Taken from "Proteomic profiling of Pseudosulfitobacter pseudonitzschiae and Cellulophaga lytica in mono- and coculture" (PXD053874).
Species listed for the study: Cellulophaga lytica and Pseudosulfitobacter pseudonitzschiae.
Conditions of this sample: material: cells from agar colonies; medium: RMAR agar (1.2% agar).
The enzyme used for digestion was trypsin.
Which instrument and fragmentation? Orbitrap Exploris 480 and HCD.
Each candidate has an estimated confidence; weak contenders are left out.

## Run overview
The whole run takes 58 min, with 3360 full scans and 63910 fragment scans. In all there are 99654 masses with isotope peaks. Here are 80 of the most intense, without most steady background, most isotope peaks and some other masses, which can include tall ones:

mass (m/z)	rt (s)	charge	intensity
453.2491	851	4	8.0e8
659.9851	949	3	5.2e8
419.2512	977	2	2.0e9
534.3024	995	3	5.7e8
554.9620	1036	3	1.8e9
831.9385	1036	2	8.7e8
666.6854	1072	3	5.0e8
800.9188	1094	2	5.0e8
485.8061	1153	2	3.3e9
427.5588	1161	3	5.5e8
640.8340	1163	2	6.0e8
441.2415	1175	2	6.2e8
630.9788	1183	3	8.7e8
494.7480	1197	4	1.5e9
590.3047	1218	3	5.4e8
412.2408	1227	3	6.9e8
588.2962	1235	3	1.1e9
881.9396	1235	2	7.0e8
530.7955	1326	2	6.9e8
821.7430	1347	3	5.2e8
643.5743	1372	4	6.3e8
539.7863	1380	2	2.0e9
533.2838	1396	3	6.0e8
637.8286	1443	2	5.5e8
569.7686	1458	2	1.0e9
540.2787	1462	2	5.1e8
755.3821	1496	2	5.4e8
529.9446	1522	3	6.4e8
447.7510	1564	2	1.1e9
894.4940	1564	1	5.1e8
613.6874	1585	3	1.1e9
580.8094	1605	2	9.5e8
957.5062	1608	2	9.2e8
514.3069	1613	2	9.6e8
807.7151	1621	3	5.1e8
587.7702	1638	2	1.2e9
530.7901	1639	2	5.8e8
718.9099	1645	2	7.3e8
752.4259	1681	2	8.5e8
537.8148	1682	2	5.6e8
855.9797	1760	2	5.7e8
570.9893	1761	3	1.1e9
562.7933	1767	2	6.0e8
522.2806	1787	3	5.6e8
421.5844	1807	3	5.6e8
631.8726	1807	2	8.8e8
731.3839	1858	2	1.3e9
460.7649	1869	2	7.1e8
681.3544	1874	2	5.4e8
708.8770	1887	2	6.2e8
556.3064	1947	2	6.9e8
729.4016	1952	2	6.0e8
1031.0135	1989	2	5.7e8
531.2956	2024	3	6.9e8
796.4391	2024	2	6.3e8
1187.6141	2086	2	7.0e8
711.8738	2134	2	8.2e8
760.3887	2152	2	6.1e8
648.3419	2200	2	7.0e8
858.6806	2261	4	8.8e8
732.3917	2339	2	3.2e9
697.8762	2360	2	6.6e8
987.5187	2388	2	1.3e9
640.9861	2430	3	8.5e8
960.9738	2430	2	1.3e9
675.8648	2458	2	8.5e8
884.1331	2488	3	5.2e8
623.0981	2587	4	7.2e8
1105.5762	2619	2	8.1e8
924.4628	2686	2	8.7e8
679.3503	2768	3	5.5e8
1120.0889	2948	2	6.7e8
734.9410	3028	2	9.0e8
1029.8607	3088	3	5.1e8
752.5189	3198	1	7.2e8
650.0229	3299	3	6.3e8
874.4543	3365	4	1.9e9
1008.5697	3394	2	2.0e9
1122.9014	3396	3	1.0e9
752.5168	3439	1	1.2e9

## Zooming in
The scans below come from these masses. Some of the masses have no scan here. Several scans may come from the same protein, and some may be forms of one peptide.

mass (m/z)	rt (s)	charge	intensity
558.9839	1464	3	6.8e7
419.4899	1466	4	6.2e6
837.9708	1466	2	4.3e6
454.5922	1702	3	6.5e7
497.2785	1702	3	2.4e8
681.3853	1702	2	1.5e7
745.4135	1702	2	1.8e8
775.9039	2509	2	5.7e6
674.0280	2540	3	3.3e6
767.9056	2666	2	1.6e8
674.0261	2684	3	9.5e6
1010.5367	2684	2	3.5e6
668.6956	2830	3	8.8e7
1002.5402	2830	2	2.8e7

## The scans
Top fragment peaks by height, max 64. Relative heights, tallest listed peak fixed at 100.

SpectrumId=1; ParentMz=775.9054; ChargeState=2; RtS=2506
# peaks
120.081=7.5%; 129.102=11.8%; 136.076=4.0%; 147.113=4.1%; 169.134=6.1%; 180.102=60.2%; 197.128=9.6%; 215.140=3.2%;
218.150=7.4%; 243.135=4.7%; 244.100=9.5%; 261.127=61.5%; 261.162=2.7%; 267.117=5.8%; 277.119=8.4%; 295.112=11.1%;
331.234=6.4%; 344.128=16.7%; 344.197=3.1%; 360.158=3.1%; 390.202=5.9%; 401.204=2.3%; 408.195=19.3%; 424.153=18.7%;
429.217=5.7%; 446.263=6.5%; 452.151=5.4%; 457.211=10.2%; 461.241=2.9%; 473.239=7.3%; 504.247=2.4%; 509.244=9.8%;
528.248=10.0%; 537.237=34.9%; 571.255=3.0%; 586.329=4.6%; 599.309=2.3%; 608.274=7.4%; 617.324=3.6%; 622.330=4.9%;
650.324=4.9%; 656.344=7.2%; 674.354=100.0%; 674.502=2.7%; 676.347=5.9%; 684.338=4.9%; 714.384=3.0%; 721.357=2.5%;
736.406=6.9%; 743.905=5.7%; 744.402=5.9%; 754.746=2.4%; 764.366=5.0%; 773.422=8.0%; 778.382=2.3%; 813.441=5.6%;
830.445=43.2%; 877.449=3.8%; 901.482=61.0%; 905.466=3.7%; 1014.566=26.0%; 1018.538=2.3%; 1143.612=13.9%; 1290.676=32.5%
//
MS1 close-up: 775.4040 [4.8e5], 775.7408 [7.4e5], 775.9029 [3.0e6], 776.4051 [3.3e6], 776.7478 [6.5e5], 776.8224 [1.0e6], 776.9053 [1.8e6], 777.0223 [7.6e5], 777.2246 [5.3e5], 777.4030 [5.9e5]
Likeliest peptide: IM(+15.99)FEIAGVPMDIAK
Match confidence: 99%
Other possibilities: none close
Peak labels: 120.081 imm. F | 129.102 y(1)-H2O | 147.113 y(1) | 197.128 b(2)-CH4SO | 215.140 int EI-CO | 218.150 y(2) | 243.135 int EI | 261.127 b(2) | 267.117 int M(+15.99)F-CO | 277.119 int FE | 295.112 int M(+15.99)F | 331.234 y(3) | 344.128 int PMD | 344.197 b(3)-CH4SO | 360.158 int MDI | 390.202 int FEI | 408.195 b(3) | 424.153 int M(+15.99)FE | 446.263 y(4) | 457.211 int PMDI | 461.241 int FEIA | 473.239 b(4)-CH4SO | 509.244 a(4) | 528.248 int PMDIA | 537.237 b(4) | 622.330 a(5) | 650.324 b(5) | 656.344 y(6)-H2O | 674.354 y(6) | 714.384 b(7)-CH4SO | 721.357 b(6) | 743.905 precursor-CH4SO 2+ | 744.402 precursor-CH4SO 2+ iso1 | 773.422 y(7) | 778.382 b(7) | 830.445 y(8) | 877.449 b(8) | 901.482 y(9) | 1014.566 y(10) | 1143.612 y(11) | 1290.676 y(12)

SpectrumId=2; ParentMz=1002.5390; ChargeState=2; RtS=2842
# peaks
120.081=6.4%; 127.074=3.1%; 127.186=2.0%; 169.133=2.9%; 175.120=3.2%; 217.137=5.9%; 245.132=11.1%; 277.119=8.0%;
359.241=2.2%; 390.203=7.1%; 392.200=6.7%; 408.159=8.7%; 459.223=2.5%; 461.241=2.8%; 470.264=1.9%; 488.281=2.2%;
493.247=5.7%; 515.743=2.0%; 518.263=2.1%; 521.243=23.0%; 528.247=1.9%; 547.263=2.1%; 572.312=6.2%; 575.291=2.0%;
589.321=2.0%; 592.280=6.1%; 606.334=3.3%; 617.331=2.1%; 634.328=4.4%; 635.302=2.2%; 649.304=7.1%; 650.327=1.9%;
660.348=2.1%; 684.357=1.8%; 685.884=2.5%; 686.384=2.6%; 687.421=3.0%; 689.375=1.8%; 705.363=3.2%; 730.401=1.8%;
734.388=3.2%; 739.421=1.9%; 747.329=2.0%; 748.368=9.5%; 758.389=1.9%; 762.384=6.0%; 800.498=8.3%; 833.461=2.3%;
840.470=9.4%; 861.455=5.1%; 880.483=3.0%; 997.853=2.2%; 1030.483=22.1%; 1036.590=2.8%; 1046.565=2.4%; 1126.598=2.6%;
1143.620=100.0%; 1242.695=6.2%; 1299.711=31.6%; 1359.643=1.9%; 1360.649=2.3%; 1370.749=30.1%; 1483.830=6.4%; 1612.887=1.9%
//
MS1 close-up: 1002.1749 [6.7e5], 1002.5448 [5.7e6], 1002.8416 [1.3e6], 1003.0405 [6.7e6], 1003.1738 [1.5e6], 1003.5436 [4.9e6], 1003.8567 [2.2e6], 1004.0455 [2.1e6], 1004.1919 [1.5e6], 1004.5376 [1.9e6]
Likeliest peptide: IMFEIAGVPMDIAKEALR
Match confidence: 99%
Other possibilities: none close
Peak labels: 120.081 imm. F | 175.120 y(1) | 217.137 a(2) | 245.132 b(2) | 277.119 int FE | 359.241 y(3) | 390.203 int FEI | 392.200 b(3) | 408.159 int MFE | 461.241 int FEIA | 488.281 y(4) | 493.247 a(4) | 521.243 b(4) | 528.247 int PMDIA | 572.312 y(10) 2+ | 606.334 a(5) | 634.328 b(5) | 685.884 y(13) 2+ | 686.384 y(13) 2+ iso1 | 687.421 y(6) | 705.363 b(6) | 734.388 a(7) | 762.384 b(7) | 800.498 y(7) | 833.461 a(8) | 861.455 b(8) | 880.483 y(16) 2+ | 1046.565 y(9) | 1126.598 y(10)-NH3 | 1143.620 y(10) | 1242.695 y(11) | 1299.711 y(12) | 1370.749 y(13) | 1483.830 y(14) | 1612.887 y(15)

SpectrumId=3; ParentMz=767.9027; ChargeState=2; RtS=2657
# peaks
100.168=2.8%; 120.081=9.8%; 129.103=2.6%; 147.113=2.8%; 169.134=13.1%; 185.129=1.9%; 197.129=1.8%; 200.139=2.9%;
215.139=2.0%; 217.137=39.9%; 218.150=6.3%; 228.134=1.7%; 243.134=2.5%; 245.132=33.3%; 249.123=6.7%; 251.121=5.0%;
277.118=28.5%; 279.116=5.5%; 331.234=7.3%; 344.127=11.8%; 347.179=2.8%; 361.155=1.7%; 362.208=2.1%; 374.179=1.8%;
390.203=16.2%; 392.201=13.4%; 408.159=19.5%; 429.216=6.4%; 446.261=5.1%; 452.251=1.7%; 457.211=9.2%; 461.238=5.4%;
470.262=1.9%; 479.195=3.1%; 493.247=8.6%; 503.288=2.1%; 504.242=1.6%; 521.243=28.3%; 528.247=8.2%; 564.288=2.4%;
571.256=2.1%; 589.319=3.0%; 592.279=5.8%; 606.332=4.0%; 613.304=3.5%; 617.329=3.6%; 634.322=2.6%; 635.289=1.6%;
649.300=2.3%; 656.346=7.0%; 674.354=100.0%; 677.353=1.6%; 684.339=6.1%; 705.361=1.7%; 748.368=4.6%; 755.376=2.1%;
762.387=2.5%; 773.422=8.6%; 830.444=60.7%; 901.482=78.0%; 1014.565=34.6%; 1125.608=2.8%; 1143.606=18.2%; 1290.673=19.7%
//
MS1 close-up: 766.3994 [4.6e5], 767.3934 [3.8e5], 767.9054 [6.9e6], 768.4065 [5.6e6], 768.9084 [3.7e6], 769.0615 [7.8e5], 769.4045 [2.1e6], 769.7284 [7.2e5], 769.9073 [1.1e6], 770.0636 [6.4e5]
Compared with scan 1, this peptide measures about 16.01 Da lighter. Recurring here: scan 1's y(4), y(6), y(7), y(8), y(9), y(10), y(11) and y(12). Shifted by that mass: that scan's b(4) to 521.243, b(5) to 634.322, b(6) to 705.361, b(7) to 762.387.
Likeliest peptide: IMFEIAGVPMDIAK
Match confidence: 99%
Other possibilities: none close
Peak labels: 120.081 imm. F | 129.103 y(1)-H2O | 147.113 y(1) | 169.134 int VP-CO | 185.129 int IA | 197.129 int VP | 200.139 y(2)-H2O | 215.139 int EI-CO | 217.137 a(2) | 218.150 y(2) | 228.134 int AGV | 243.134 int EI | 245.132 b(2) | 249.123 int FE-CO | 251.121 int MF-CO | 277.118 int FE | 279.116 int MF | 331.234 y(3) | 344.127 int PMD | 390.203 int FEI | 392.201 b(3) | 408.159 int MFE | 446.261 y(4) | 457.211 int PMDI | 461.238 int FEIA | 493.247 a(4) | 521.243 b(4) | 528.247 int PMDIA | 606.332 a(5) | 634.322 b(5) | 656.346 y(6)-H2O | 674.354 y(6) | 705.361 b(6) | 762.387 b(7) | 773.422 y(7) | 830.444 y(8) | 901.482 y(9) | 1014.565 y(10) | 1143.606 y(11) | 1290.673 y(12)

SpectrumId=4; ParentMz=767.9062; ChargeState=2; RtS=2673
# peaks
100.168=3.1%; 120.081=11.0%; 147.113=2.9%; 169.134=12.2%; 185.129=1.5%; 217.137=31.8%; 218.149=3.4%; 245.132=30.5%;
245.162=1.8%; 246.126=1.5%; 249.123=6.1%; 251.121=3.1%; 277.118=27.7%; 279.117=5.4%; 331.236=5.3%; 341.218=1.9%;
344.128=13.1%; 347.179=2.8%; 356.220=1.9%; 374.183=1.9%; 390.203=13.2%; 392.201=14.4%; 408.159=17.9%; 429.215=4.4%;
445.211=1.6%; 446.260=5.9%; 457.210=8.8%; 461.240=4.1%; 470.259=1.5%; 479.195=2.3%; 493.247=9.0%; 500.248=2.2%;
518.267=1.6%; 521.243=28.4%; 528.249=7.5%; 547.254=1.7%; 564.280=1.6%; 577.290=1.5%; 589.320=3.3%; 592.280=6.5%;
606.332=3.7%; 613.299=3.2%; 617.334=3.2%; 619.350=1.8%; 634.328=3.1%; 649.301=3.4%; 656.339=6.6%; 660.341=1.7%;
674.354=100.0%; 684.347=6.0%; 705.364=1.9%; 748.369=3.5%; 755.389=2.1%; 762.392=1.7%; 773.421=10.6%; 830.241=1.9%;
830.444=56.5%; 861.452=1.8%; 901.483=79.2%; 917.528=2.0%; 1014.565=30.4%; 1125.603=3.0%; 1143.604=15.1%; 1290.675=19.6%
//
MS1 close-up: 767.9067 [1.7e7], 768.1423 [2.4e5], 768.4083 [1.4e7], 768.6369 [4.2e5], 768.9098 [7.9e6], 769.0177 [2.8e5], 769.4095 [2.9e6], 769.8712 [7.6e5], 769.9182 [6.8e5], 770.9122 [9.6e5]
The same precursor as scan 3 and at about the same time. Recurring here: scan 3's y(4), y(6), y(7), y(8), y(9), y(10), y(11) and y(12).
Likeliest peptide: IMFEIAGVPMDIAK
Match confidence: 99%
Other possibilities: none close
Peak labels: 120.081 imm. F | 147.113 y(1) | 185.129 int IA | 217.137 a(2) | 218.149 y(2) | 245.132 b(2) | 249.123 int FE-CO | 251.121 int MF-CO | 277.118 int FE | 279.117 int MF | 331.236 y(3) | 341.218 int IAGV | 344.128 int PMD | 390.203 int FEI | 392.201 b(3) | 408.159 int MFE | 446.260 y(4) | 457.210 int PMDI | 461.240 int FEIA | 493.247 a(4) | 521.243 b(4) | 528.249 int PMDIA | 606.332 a(5) | 634.328 b(5) | 656.339 y(6)-H2O | 674.354 y(6) | 705.364 b(6) | 762.392 b(7) | 773.421 y(7) | 830.444 y(8) | 861.452 b(8) | 901.483 y(9) | 1014.565 y(10) | 1125.603 y(11)-H2O | 1143.604 y(11) | 1290.675 y(12)

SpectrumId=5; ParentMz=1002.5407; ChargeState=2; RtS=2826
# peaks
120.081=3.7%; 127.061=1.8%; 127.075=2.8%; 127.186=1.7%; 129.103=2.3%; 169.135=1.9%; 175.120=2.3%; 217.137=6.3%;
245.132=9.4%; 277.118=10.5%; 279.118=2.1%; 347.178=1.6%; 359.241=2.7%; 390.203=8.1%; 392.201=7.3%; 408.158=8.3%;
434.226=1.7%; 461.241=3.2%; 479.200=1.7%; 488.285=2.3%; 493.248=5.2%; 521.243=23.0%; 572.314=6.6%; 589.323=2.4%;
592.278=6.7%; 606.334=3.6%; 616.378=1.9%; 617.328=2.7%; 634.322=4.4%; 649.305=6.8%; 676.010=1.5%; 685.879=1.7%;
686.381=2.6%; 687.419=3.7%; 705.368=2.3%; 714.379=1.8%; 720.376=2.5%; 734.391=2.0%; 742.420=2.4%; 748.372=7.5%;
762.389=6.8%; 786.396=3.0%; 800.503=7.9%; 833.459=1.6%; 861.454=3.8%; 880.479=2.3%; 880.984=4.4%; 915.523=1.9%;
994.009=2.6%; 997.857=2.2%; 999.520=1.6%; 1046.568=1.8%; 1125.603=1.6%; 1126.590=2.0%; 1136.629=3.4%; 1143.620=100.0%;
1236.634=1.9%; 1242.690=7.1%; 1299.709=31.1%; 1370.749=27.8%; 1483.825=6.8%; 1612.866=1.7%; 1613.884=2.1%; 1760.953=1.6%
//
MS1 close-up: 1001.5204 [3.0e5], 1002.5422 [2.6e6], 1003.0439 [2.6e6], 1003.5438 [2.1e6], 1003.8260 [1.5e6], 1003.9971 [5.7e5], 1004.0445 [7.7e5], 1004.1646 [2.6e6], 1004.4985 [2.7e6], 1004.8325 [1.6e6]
The same precursor as scan 2 and at about the same time. The peaks in common include that scan's y(10) 2+, y(11), y(12), y(13), y(13) 2+, y(14), y(15) and y(16) 2+.
Likeliest peptide: IMFEIAGVPMDIAKEALR
Match confidence: 99%
Other possibilities: none close
Peak labels: 120.081 imm. F | 175.120 y(1) | 217.137 a(2) | 245.132 b(2) | 277.118 int FE | 279.118 int MF | 359.241 y(3) | 390.203 int FEI | 392.201 b(3) | 408.158 int MFE | 461.241 int FEIA | 488.285 y(4) | 493.248 a(4) | 521.243 b(4) | 572.314 y(10) 2+ | 606.334 a(5) | 616.378 y(5) | 634.322 b(5) | 685.879 y(13) 2+ | 686.381 y(13) 2+ iso1 | 687.419 y(6) | 705.368 b(6) | 734.391 a(7) | 742.420 y(14) 2+ | 762.389 b(7) | 800.503 y(7) | 833.459 a(8) | 861.454 b(8) | 880.479 y(16) 2+ | 880.984 y(16) 2+ iso1 | 915.523 y(8) | 1046.568 y(9) | 1125.603 y(10)-H2O | 1126.590 y(10)-NH3 | 1143.620 y(10) | 1242.690 y(11) | 1299.709 y(12) | 1370.749 y(13) | 1483.825 y(14) | 1612.866 y(15)

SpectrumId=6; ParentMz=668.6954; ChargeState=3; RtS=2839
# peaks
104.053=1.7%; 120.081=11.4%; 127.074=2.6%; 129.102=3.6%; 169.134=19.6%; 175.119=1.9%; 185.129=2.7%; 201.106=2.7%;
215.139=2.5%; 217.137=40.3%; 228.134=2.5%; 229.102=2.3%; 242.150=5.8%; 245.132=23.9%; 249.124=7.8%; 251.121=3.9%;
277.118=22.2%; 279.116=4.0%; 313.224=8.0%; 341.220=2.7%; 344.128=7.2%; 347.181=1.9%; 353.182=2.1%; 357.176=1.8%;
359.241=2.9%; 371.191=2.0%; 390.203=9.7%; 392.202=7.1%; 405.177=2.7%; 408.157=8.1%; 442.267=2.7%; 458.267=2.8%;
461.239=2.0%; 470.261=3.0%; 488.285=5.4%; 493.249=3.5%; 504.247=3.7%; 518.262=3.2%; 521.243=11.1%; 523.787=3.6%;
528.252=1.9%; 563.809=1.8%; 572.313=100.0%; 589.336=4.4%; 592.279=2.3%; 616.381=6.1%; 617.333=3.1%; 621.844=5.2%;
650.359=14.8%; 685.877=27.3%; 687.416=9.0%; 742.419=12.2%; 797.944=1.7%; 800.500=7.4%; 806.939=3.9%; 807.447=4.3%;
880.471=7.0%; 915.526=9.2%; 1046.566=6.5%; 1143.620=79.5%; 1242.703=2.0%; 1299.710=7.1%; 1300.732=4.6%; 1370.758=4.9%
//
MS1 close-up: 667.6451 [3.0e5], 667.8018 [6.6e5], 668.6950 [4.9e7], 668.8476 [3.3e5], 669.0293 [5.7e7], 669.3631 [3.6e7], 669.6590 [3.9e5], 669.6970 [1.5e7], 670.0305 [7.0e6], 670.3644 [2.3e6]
The same neutral mass as scan 2, in a different charge state and at about the same time. Recurring here: scan 2's y(7), y(9), y(10), y(10) 2+, y(12), y(13), y(13) 2+ and y(16) 2+.
Likeliest peptide: IMFEIAGVPMDIAKEALR
Match confidence: 99%
Other possibilities: none close
Peak labels: 104.053 imm. M | 120.081 imm. F | 175.119 y(1) | 185.129 int IA | 201.106 int PM-CO | 217.137 a(2) | 228.134 int AGV | 229.102 int PM | 242.150 int IAG | 245.132 b(2) | 249.124 int FE-CO | 251.121 int MF-CO | 277.118 int FE | 279.116 int MF | 313.224 int IAK | 341.220 int IAGV | 344.128 int PMD | 359.241 y(3) | 371.191 int EIAG | 390.203 int FEI | 392.202 b(3) | 408.157 int MFE | 442.267 int IAKE | 458.267 y(8) 2+ | 461.239 int FEIA | 488.285 y(4) | 493.249 a(4) | 521.243 b(4) | 523.787 y(9) 2+ | 528.252 int PMDIA | 572.313 y(10) 2+ | 616.381 y(5) | 621.844 y(11) 2+ | 650.359 y(12) 2+ | 685.877 y(13) 2+ | 687.416 y(6) | 742.419 y(14) 2+ | 800.500 y(7) | 806.939 y(15) 2+ | 807.447 y(15) 2+ iso1 | 880.471 y(16) 2+ | 915.526 y(8) | 1046.566 y(9) | 1143.620 y(10) | 1299.710 y(12) | 1370.758 y(13)

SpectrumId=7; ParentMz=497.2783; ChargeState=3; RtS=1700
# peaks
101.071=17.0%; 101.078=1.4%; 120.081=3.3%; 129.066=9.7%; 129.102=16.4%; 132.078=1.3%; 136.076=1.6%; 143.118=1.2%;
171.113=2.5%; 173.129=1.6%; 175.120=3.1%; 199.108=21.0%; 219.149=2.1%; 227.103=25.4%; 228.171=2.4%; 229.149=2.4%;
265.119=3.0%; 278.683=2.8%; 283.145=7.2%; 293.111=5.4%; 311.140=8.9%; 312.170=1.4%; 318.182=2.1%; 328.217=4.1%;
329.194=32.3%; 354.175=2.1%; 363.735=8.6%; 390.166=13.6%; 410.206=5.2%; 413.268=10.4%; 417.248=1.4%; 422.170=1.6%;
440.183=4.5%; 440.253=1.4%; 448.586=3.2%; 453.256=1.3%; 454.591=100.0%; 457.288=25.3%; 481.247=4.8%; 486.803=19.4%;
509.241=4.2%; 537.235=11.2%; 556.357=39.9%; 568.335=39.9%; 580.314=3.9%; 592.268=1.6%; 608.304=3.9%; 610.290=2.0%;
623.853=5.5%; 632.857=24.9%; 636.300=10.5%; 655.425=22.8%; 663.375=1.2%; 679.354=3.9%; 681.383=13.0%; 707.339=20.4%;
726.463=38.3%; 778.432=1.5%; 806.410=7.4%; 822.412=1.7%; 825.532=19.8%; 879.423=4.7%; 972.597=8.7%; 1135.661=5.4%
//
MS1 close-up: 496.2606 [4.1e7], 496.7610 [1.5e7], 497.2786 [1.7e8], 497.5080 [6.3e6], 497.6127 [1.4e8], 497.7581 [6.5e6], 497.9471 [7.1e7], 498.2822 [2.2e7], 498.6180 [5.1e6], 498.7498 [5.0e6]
Likeliest peptide: GAPEYFVAVVKPGR
Match confidence: 99%
Other possibilities: none close
Peak labels: 101.071 a(2) | 120.081 imm. F | 129.066 b(2) | 136.076 imm. Y | 143.118 int VA-CO | 171.113 int VA | 175.120 y(1) | 199.108 int PE-CO | 227.103 int PE | 228.171 int VK | 229.149 y(4) 2+ | 265.119 int EY-CO | 278.683 y(5) 2+ | 283.145 int YF-CO | 293.111 int EY | 311.140 int YF | 312.170 y(3)-NH3 | 318.182 int FVA | 328.217 y(6) 2+ | 329.194 y(3) | 363.735 y(7) 2+ | 390.166 int PEY | 410.206 int YFV | 413.268 y(8) 2+ | 417.248 int FVAV | 422.170 int EYF-H2O | 440.183 int EYF | 454.591 y(12) 3+ | 457.288 y(4) | 481.247 int YFVA | 486.803 y(9) 2+ | 537.235 int PEYF | 556.357 y(5) | 568.335 y(10) 2+ | 623.853 y(11)-H2O 2+ | 632.857 y(11) 2+ | 636.300 int PEYFV | 655.425 y(6) | 681.383 y(12) 2+ | 707.339 int PEYFVA | 726.463 y(7) | 825.532 y(8) | 972.597 y(9) | 1135.661 y(10)

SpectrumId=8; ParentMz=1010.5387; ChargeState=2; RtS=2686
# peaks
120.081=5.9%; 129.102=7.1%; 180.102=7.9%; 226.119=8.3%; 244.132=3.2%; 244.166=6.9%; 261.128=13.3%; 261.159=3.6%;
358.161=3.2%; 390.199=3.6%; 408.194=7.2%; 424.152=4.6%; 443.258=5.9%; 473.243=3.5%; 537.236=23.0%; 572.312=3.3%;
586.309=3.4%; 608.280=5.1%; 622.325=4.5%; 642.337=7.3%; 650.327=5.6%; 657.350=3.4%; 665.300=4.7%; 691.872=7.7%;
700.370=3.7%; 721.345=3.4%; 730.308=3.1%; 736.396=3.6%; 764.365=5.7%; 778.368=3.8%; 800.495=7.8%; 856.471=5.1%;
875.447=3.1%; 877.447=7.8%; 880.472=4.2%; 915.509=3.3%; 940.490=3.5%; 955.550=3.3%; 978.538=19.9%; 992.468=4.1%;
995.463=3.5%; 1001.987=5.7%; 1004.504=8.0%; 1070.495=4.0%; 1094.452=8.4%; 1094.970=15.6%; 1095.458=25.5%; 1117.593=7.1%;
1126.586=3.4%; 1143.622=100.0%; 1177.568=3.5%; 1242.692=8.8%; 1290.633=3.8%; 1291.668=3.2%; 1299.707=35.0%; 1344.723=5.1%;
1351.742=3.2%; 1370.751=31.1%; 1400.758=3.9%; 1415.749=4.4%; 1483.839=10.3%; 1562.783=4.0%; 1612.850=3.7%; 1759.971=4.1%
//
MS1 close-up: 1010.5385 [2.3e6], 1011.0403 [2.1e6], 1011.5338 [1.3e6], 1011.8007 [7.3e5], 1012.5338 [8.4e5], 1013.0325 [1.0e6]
Relative to scan 5, this peptide measures about 16.00 Da heavier. Recurring here: that scan's y(10), y(10) 2+, y(11), y(12), y(13), y(14), y(15) and y(16) 2+. Shifted by that mass: scan 5's b(2) to 261.128, b(3) to 408.194, b(4) to 537.236, b(5) to 650.327, b(7) to 778.368.
Likeliest peptide: IM(+15.99)FEIAGVPMDIAKEALR
Match confidence: 99%
Other possibilities: none close
Peak labels: 120.081 imm. F | 261.128 b(2) | 390.199 int FEI | 408.194 b(3) | 424.152 int M(+15.99)FE | 537.236 b(4) | 572.312 y(10) 2+ | 622.325 a(5) | 650.327 b(5) | 721.345 b(6) | 778.368 b(7) | 800.495 y(7) | 877.447 b(8) | 880.472 y(16) 2+ | 915.509 y(8) | 978.538 precursor-CH4SO 2+ | 1126.586 y(10)-NH3 | 1143.622 y(10) | 1242.692 y(11) | 1299.707 y(12) | 1370.751 y(13) | 1483.839 y(14) | 1612.850 y(15) | 1759.971 y(16)

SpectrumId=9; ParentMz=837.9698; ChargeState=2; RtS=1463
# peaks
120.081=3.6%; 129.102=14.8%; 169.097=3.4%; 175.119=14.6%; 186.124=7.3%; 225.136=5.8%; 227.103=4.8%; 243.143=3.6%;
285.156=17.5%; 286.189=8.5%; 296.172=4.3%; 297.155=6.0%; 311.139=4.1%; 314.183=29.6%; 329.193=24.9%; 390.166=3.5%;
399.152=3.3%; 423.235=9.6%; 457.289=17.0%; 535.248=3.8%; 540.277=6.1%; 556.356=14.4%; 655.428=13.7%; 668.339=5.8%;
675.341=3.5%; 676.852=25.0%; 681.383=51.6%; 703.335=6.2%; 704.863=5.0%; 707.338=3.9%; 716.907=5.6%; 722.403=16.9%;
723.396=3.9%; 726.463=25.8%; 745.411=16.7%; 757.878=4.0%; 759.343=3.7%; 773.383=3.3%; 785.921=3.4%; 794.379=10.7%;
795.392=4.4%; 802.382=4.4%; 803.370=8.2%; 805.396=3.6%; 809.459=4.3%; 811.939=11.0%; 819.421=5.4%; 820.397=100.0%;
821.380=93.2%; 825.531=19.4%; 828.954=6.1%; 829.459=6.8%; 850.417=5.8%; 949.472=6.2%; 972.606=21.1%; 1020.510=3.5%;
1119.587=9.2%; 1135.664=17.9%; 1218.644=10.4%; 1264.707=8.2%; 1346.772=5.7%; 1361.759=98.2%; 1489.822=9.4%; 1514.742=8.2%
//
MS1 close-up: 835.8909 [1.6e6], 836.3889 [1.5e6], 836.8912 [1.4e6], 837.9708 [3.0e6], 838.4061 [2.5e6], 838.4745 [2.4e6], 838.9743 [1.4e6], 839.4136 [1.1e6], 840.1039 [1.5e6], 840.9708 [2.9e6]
Compared with scan 7, the neutral mass is about 185.11 Da heavier. Shared peaks include that scan's y(4), y(5), y(6), y(7), y(8), y(9), y(10) and y(12) 2+. Moved by the same mass: scan 7's b(2) to 314.183 (b(4) here).
Likeliest peptide: GKGAPEYFVAVVKPGR
Match confidence: 99%
Other possibilities: none close
Peak labels: 120.081 imm. F | 169.097 b(2)-NH3 | 175.119 y(1) | 186.124 b(2) | 225.136 b(3)-H2O | 227.103 int PE | 243.143 b(3) | 286.189 a(4) | 296.172 b(4)-H2O | 297.155 b(4)-NH3 | 311.139 int YF | 314.183 b(4) | 329.193 y(3) | 390.166 int PEY | 457.289 y(4) | 540.277 b(6) | 556.356 y(5) | 655.428 y(6) | 681.383 y(12) 2+ | 703.335 b(7) | 707.338 int PEYFVA | 716.907 y(13) 2+ | 722.403 b(14) 2+ | 726.463 y(7) | 745.411 y(14) 2+ | 809.459 y(15) 2+ | 825.531 y(8) | 829.459 precursor-NH3 2+ | 850.417 b(8) | 949.472 b(9) | 972.606 y(9) | 1020.510 b(10) | 1119.587 b(11) | 1135.664 y(10) | 1218.644 b(12) | 1264.707 y(11) | 1361.759 y(12) | 1489.822 y(14)

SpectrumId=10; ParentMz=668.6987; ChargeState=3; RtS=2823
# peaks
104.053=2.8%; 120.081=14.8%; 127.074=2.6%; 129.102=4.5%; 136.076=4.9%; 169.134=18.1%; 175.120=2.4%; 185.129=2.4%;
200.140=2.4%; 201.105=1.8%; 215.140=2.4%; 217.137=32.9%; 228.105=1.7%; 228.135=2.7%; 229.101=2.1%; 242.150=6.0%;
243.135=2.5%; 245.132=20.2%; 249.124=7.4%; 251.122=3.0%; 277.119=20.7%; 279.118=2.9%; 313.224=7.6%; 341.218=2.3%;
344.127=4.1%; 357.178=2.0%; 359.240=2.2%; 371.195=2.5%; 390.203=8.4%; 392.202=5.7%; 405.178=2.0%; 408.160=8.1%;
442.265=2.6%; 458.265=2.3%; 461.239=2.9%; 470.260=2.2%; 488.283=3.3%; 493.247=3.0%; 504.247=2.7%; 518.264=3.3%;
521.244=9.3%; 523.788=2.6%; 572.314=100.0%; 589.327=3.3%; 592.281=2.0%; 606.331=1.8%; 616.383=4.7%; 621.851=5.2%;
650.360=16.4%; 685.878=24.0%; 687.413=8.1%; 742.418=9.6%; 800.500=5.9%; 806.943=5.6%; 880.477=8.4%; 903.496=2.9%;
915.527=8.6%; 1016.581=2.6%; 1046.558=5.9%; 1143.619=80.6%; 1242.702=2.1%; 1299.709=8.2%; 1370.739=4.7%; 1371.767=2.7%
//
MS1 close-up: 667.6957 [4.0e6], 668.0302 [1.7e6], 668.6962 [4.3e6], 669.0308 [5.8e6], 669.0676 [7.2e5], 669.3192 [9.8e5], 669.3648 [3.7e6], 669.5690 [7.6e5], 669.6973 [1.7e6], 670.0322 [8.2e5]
Same neutral mass as scan 5, in a different charge state and at about the same time. The peaks in common include scan 5's y(10), y(10) 2+, y(11), y(12), y(13), y(13) 2+, y(14) 2+ and y(16) 2+.
Likeliest peptide: IMFEIAGVPMDIAKEALR
Match confidence: 90%
Other possibilities: none close
Peak labels: 104.053 imm. M | 120.081 imm. F | 175.120 y(1) | 185.129 int IA | 200.140 int AK | 201.105 int PM-CO | 215.140 int EI-CO | 217.137 a(2) | 228.135 int AGV | 229.101 int PM | 242.150 int IAG | 243.135 int EI | 245.132 b(2) | 249.124 int FE-CO | 251.122 int MF-CO | 277.119 int FE | 279.118 int MF | 313.224 int IAK | 341.218 int IAGV | 344.127 int PMD | 359.240 y(3) | 371.195 int EIAG | 390.203 int FEI | 392.202 b(3) | 408.160 int MFE | 442.265 int IAKE | 458.265 y(8) 2+ | 461.239 int FEIA | 488.283 y(4) | 493.247 a(4) | 521.244 b(4) | 523.788 y(9) 2+ | 572.314 y(10) 2+ | 616.383 y(5) | 621.851 y(11) 2+ | 650.360 y(12) 2+ | 685.878 y(13) 2+ | 687.413 y(6) | 742.418 y(14) 2+ | 800.500 y(7) | 806.943 y(15) 2+ | 880.477 y(16) 2+ | 915.527 y(8) | 1046.558 y(9) | 1143.619 y(10) | 1242.702 y(11) | 1299.709 y(12) | 1370.739 y(13)

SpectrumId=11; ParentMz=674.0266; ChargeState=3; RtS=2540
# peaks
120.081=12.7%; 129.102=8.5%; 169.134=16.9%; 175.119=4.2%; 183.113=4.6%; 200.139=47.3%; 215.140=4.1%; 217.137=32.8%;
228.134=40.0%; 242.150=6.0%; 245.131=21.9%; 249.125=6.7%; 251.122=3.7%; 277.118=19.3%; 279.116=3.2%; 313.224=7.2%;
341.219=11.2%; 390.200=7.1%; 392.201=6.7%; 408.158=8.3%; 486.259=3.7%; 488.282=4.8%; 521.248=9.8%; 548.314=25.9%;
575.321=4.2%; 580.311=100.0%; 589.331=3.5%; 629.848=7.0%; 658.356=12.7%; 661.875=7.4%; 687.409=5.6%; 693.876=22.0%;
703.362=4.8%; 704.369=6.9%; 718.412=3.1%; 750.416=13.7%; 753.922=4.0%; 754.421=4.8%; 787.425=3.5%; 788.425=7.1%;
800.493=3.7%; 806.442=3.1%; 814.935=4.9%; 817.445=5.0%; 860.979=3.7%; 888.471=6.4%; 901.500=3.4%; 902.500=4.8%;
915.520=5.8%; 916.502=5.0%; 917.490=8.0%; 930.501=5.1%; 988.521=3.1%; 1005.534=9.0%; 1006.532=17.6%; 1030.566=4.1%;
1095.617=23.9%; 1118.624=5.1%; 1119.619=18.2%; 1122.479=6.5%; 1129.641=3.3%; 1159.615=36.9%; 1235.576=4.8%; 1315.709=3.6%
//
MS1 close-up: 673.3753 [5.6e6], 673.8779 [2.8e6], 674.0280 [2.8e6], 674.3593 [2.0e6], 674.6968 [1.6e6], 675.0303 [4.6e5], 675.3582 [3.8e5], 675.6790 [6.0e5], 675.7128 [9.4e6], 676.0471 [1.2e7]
Against scan 10, the neutral mass is about 15.98 Da heavier. Recurring here: that scan's b(2), b(3), b(4), y(1), y(4), y(6), y(7) and y(8). Moved by the same mass, divided by the ion's charge: that scan's y(10) to 1159.615, y(10) 2+ to 580.311, y(11) 2+ to 629.848, y(12) to 1315.709, y(12) 2+ to 658.356.
Likeliest peptide: IMFEIAGVPM(+15.99)DIAKEALR
Match confidence: 99%
Other possibilities: none close
Peak labels: 120.081 imm. F | 175.119 y(1) | 200.139 int AK | 217.137 a(2) | 228.134 int AGV | 242.150 int IAG | 245.131 b(2) | 249.125 int FE-CO | 251.122 int MF-CO | 277.118 int FE | 279.116 int MF | 313.224 int IAK | 341.219 int IAGV | 390.200 int FEI | 392.201 b(3) | 408.158 int MFE | 488.282 y(4) | 521.248 b(4) | 548.314 y(10)-CH4SO 2+ | 580.311 y(10) 2+ | 629.848 y(11) 2+ | 658.356 y(12) 2+ | 661.875 y(13)-CH4SO 2+ | 687.409 y(6) | 693.876 y(13) 2+ | 718.412 y(14)-CH4SO 2+ | 750.416 y(14) 2+ | 800.493 y(7) | 814.935 y(15) 2+ | 888.471 y(16) 2+ | 915.520 y(8) | 1095.617 y(10)-CH4SO | 1159.615 y(10) | 1315.709 y(12)

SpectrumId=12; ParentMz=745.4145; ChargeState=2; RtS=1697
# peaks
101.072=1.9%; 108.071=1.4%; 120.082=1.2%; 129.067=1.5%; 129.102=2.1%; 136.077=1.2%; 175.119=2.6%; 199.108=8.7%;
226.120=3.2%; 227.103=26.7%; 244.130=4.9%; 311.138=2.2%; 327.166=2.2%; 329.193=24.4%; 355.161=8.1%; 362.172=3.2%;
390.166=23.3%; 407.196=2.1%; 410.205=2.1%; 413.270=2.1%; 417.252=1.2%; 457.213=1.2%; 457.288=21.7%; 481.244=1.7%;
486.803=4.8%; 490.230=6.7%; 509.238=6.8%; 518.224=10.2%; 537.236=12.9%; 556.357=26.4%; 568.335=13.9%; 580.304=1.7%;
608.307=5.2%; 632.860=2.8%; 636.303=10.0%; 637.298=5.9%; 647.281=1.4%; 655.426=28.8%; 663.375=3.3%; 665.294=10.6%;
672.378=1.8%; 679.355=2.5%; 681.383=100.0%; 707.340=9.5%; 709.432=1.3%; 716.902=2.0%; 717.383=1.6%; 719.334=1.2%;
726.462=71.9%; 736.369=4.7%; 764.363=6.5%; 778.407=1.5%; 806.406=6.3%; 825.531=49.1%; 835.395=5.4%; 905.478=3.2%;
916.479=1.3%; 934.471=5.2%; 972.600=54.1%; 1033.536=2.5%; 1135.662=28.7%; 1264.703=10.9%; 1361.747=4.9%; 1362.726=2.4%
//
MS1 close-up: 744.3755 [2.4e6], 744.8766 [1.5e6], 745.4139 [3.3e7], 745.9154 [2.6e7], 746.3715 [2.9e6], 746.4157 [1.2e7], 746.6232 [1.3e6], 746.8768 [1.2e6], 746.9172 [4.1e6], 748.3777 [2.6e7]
Same neutral mass as scan 7, at another charge and at about the same time. Shared peaks include scan 7's y(8), y(8) 2+, y(9), y(9) 2+, y(10), y(10) 2+, y(11) 2+ and y(12) 2+.
Likeliest peptide: GAPEYFVAVVKPGR
Match confidence: 99%
Other possibilities: none close
Peak labels: 101.072 a(2) | 120.082 imm. F | 129.067 b(2) | 136.077 imm. Y | 175.119 y(1) | 199.108 int PE-CO | 226.120 b(3) | 227.103 int PE | 311.138 int YF | 327.166 a(4) | 329.193 y(3) | 355.161 b(4) | 390.166 int PEY | 410.205 int YFV | 413.270 y(8) 2+ | 417.252 int FVAV | 457.288 y(4) | 481.244 int YFVA | 486.803 y(9) 2+ | 490.230 a(5) | 518.224 b(5) | 537.236 int PEYF | 556.357 y(5) | 568.335 y(10) 2+ | 632.860 y(11) 2+ | 636.303 int PEYFV | 637.298 a(6) | 647.281 b(6)-H2O | 655.426 y(6) | 665.294 b(6) | 672.378 y(12)-H2O 2+ | 681.383 y(12) 2+ | 707.340 int PEYFVA | 709.432 y(7)-NH3 | 716.902 y(13) 2+ | 726.462 y(7) | 736.369 a(7) | 764.363 b(7) | 825.531 y(8) | 835.395 b(8) | 934.471 b(9) | 972.600 y(9) | 1033.536 b(10) | 1135.662 y(10) | 1264.703 y(11) | 1361.747 y(12)

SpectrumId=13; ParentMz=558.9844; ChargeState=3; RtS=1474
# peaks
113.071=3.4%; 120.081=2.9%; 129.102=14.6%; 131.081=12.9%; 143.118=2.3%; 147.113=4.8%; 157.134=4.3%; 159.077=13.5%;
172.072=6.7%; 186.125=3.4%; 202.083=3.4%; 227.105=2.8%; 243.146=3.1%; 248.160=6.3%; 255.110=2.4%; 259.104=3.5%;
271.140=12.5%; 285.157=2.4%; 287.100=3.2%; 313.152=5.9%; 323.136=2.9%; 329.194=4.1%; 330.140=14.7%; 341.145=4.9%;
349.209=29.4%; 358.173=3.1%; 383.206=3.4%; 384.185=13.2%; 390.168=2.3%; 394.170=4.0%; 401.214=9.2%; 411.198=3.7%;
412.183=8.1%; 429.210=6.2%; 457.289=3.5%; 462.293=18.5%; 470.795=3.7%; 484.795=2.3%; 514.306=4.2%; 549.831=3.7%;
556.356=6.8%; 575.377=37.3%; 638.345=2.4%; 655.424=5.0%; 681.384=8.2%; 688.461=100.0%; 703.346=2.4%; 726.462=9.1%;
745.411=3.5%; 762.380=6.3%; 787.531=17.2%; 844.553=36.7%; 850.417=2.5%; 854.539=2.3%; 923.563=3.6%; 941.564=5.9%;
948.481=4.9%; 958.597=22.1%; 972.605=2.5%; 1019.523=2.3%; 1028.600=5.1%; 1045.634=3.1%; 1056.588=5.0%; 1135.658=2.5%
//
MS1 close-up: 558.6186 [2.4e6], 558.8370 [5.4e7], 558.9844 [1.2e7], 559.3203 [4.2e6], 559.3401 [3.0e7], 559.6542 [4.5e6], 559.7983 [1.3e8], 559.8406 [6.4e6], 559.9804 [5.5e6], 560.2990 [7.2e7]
The same neutral mass as scan 9, at another charge and at about the same time. Shared peaks include scan 9's y(4), y(5), y(6), y(7), y(9), y(10), y(12) 2+ and y(14) 2+.
Likeliest peptide: GKGAPEYFVAVVKPGR
Match confidence: 90%
Other possibilities: none close
Peak labels: 113.071 b(3)-H2O 2+ | 120.081 imm. F | 186.125 b(2) | 243.146 b(3) | 329.194 y(3) | 457.289 y(4) | 556.356 y(5) | 655.424 y(6) | 681.384 y(12) 2+ | 703.346 b(7) | 726.462 y(7) | 745.411 y(14) 2+ | 850.417 b(8) | 972.605 y(9) | 1135.658 y(10)
Looks chimeric with: ASNGVILITTK [z=2] - 147.113 y(1) | 159.077 b(2) | 248.160 y(2) | 330.140 b(4) | 349.209 y(3) | 429.210 b(5) | 462.293 y(4) | 575.377 y(5) | 688.461 y(6) | 787.531 y(7) | 844.553 y(8) | 958.597 y(9) | 1045.634 y(10)

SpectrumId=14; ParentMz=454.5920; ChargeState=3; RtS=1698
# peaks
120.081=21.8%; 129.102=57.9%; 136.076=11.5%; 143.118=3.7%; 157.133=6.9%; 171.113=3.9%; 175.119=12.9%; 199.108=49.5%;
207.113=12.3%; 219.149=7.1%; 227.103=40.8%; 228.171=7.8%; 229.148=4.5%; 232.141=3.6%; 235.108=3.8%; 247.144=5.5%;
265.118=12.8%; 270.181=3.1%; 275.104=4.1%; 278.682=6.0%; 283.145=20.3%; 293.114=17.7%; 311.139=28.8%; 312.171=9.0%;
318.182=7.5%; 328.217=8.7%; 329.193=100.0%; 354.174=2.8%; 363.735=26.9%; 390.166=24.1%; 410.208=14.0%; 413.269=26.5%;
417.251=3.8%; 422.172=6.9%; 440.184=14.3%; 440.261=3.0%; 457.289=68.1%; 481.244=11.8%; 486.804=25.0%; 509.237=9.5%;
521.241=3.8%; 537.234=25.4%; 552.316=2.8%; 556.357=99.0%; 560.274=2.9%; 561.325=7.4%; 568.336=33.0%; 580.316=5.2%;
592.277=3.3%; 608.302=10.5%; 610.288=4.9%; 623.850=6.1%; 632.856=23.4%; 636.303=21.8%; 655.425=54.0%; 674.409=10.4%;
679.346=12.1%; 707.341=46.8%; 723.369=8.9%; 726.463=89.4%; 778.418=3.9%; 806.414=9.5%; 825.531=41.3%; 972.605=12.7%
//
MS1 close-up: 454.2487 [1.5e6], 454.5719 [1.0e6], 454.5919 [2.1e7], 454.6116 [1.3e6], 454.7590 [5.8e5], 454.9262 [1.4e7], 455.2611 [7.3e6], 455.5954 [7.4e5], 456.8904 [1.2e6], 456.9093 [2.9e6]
Compared with scan 7, the neutral mass is about 128.06 Da lighter. The two peak together, so the shorter may have broken off the longer in the ion source. The peaks in common include that scan's y(7), y(7) 2+, y(8), y(8) 2+, y(9), y(9) 2+, y(10) 2+ and y(11) 2+.
Likeliest peptide: PEYFVAVVKPGR
Match confidence: 99%
Other possibilities: none close
Peak labels: 120.081 imm. F | 136.076 imm. Y | 143.118 int VA-CO | 171.113 int VA | 175.119 y(1) | 199.108 a(2) | 219.149 int FV-CO | 227.103 b(2) | 228.171 int VK | 229.148 y(4) 2+ | 232.141 y(2) | 247.144 int FV | 265.118 int EY-CO | 270.181 int VAV | 275.104 int EY-H2O | 278.682 y(5) 2+ | 283.145 int YF-CO | 293.114 int EY | 311.139 int YF | 318.182 int FVA | 328.217 y(6) 2+ | 329.193 y(3) | 363.735 y(7) 2+ | 390.166 b(3) | 410.208 int YFV | 413.269 y(8) 2+ | 417.251 int FVAV | 422.172 int EYF-H2O | 440.184 int EYF | 440.261 y(4)-NH3 | 457.289 y(4) | 481.244 int YFVA | 486.804 y(9) 2+ | 509.237 a(4) | 537.234 b(4) | 556.357 y(5) | 568.336 y(10) 2+ | 623.850 y(11)-H2O 2+ | 632.856 y(11) 2+ | 636.303 b(5) | 655.425 y(6) | 679.346 a(6) | 707.341 b(6) | 726.463 y(7) | 778.418 a(7) | 806.414 b(7) | 825.531 y(8) | 972.605 y(9)

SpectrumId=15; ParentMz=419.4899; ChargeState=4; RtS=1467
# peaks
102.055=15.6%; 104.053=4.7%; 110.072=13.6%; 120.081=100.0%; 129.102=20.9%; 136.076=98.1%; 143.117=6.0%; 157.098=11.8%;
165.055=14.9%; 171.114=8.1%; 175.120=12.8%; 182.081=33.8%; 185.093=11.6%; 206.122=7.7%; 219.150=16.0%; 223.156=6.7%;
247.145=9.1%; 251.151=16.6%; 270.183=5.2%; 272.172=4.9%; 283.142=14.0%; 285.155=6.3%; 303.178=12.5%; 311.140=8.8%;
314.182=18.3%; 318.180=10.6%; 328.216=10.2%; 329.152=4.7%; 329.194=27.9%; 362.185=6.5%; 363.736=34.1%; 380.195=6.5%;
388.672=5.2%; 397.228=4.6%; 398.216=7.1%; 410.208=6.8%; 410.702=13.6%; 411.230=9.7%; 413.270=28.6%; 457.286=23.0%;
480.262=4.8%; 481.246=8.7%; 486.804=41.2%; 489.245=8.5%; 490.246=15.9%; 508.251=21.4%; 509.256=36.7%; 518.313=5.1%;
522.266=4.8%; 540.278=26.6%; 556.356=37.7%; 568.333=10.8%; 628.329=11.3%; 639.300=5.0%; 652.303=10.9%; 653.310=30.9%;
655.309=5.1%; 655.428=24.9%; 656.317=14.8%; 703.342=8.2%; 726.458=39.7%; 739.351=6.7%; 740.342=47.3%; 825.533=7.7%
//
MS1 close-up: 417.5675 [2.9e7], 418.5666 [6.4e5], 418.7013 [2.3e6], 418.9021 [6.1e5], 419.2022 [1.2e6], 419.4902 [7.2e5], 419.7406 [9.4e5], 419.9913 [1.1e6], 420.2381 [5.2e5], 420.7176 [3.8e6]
Same neutral mass as scan 13, at another charge and at about the same time. Recurring here: scan 13's b(7), y(3), y(4), y(5), y(6) and y(7).
Likeliest peptide: GKGAPEYFVAVVKPGR
Match confidence: 99%
Other possibilities: none close
Peak labels: 102.055 imm. E | 120.081 imm. F | 136.076 imm. Y | 143.117 int VA-CO | 171.114 int VA | 175.120 y(1) | 206.122 b(5) 2+ | 219.150 y(6) 3+ | 247.145 int FV | 270.183 int VAV | 283.142 int YF-CO | 311.140 int YF | 314.182 b(4) | 318.180 int FVA | 328.216 y(6) 2+ | 329.194 y(3) | 363.736 y(7) 2+ | 410.208 int YFV | 411.230 b(5) | 413.270 y(8) 2+ | 457.286 y(4) | 481.246 int YFVA | 486.804 y(9) 2+ | 522.266 b(6)-H2O | 540.278 b(6) | 556.356 y(5) | 568.333 y(10) 2+ | 655.428 y(6) | 703.342 b(7) | 726.458 y(7) | 825.533 y(8)

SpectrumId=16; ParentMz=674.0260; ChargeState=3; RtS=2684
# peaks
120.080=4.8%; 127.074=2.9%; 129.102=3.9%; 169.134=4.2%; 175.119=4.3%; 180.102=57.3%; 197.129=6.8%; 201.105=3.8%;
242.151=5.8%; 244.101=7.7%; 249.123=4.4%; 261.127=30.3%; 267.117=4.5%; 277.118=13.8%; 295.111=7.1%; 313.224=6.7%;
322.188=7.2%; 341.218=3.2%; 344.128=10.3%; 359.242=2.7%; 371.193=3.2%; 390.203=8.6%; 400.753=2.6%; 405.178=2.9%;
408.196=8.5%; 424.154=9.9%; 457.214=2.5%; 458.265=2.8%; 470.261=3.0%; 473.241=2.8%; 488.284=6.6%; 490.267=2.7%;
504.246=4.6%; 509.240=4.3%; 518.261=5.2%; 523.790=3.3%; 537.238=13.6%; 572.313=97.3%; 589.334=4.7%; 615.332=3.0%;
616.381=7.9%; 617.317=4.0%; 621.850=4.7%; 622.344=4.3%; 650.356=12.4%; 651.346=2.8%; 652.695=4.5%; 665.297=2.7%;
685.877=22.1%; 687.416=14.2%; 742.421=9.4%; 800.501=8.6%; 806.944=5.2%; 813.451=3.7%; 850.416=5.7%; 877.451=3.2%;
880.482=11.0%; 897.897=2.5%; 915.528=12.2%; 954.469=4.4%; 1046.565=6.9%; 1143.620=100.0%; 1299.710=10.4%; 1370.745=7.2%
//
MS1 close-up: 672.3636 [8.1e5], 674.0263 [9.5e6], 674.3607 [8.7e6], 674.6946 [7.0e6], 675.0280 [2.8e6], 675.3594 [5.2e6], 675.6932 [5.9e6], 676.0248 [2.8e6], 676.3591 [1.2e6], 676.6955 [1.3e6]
The same precursor as scan 11, but 2 min later. A modification may sit on another residue here, which would move the fragments between the two sites. Shared peaks include scan 11's y(1), y(4), y(6), y(7) and y(8).
Likeliest peptide: IM(+15.99)FEIAGVPMDIAKEALR
Match confidence: 99%
Other possibilities: none close
Peak labels: 120.080 imm. F | 175.119 y(1) | 197.129 b(2)-CH4SO | 242.151 int IAG | 249.123 int FE-CO | 261.127 b(2) | 267.117 int M(+15.99)F-CO | 277.118 int FE | 295.111 int M(+15.99)F | 313.224 int IAK | 341.218 int IAGV | 344.128 int PMD | 359.242 y(3) | 371.193 int EIAG | 390.203 int FEI | 400.753 y(7) 2+ | 408.196 b(3) | 424.154 int M(+15.99)FE | 457.214 int PMDI | 458.265 y(8) 2+ | 473.241 b(4)-CH4SO | 488.284 y(4) | 523.790 y(9) 2+ | 537.238 b(4) | 572.313 y(10) 2+ | 616.381 y(5) | 621.850 y(11) 2+ | 650.356 y(12) 2+ | 652.695 precursor-CH4SO 3+ | 685.877 y(13) 2+ | 687.416 y(6) | 742.421 y(14) 2+ | 800.501 y(7) | 806.944 y(15) 2+ | 813.451 b(8)-CH4SO | 877.451 b(8) | 880.482 y(16) 2+ | 915.528 y(8) | 1046.565 y(9) | 1143.620 y(10) | 1299.710 y(12) | 1370.745 y(13)

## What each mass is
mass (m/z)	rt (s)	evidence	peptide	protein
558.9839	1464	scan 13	GKGAPEYFVAVVKPGR	rplP
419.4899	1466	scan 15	GKGAPEYFVAVVKPGR	rplP
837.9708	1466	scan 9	GKGAPEYFVAVVKPGR	rplP
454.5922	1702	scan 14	PEYFVAVVKPGR	rplP
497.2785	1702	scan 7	GAPEYFVAVVKPGR	rplP
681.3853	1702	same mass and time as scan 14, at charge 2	PEYFVAVVKPGR	rplP
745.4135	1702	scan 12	GAPEYFVAVVKPGR	rplP
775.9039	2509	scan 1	IM(+15.99)FEIAGVPMDIAK	rplP
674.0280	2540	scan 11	IMFEIAGVPM(+15.99)DIAKEALR	rplP
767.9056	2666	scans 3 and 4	IMFEIAGVPMDIAK	rplP
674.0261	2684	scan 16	IM(+15.99)FEIAGVPMDIAKEALR	rplP
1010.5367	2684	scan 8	IM(+15.99)FEIAGVPMDIAKEALR	rplP
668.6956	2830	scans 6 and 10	IMFEIAGVPMDIAKEALR	rplP
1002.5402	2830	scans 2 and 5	IMFEIAGVPMDIAKEALR	rplP

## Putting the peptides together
- Scans 1, 2, 3, 4, 5, 6, 7, 8, 9, 10, 11, 12, 13, 14, 15 and 16: 5 peptides of Large ribosomal subunit protein uL16 (rplP, F0REZ9). These scans cover residues 86-119 of its 139 residues.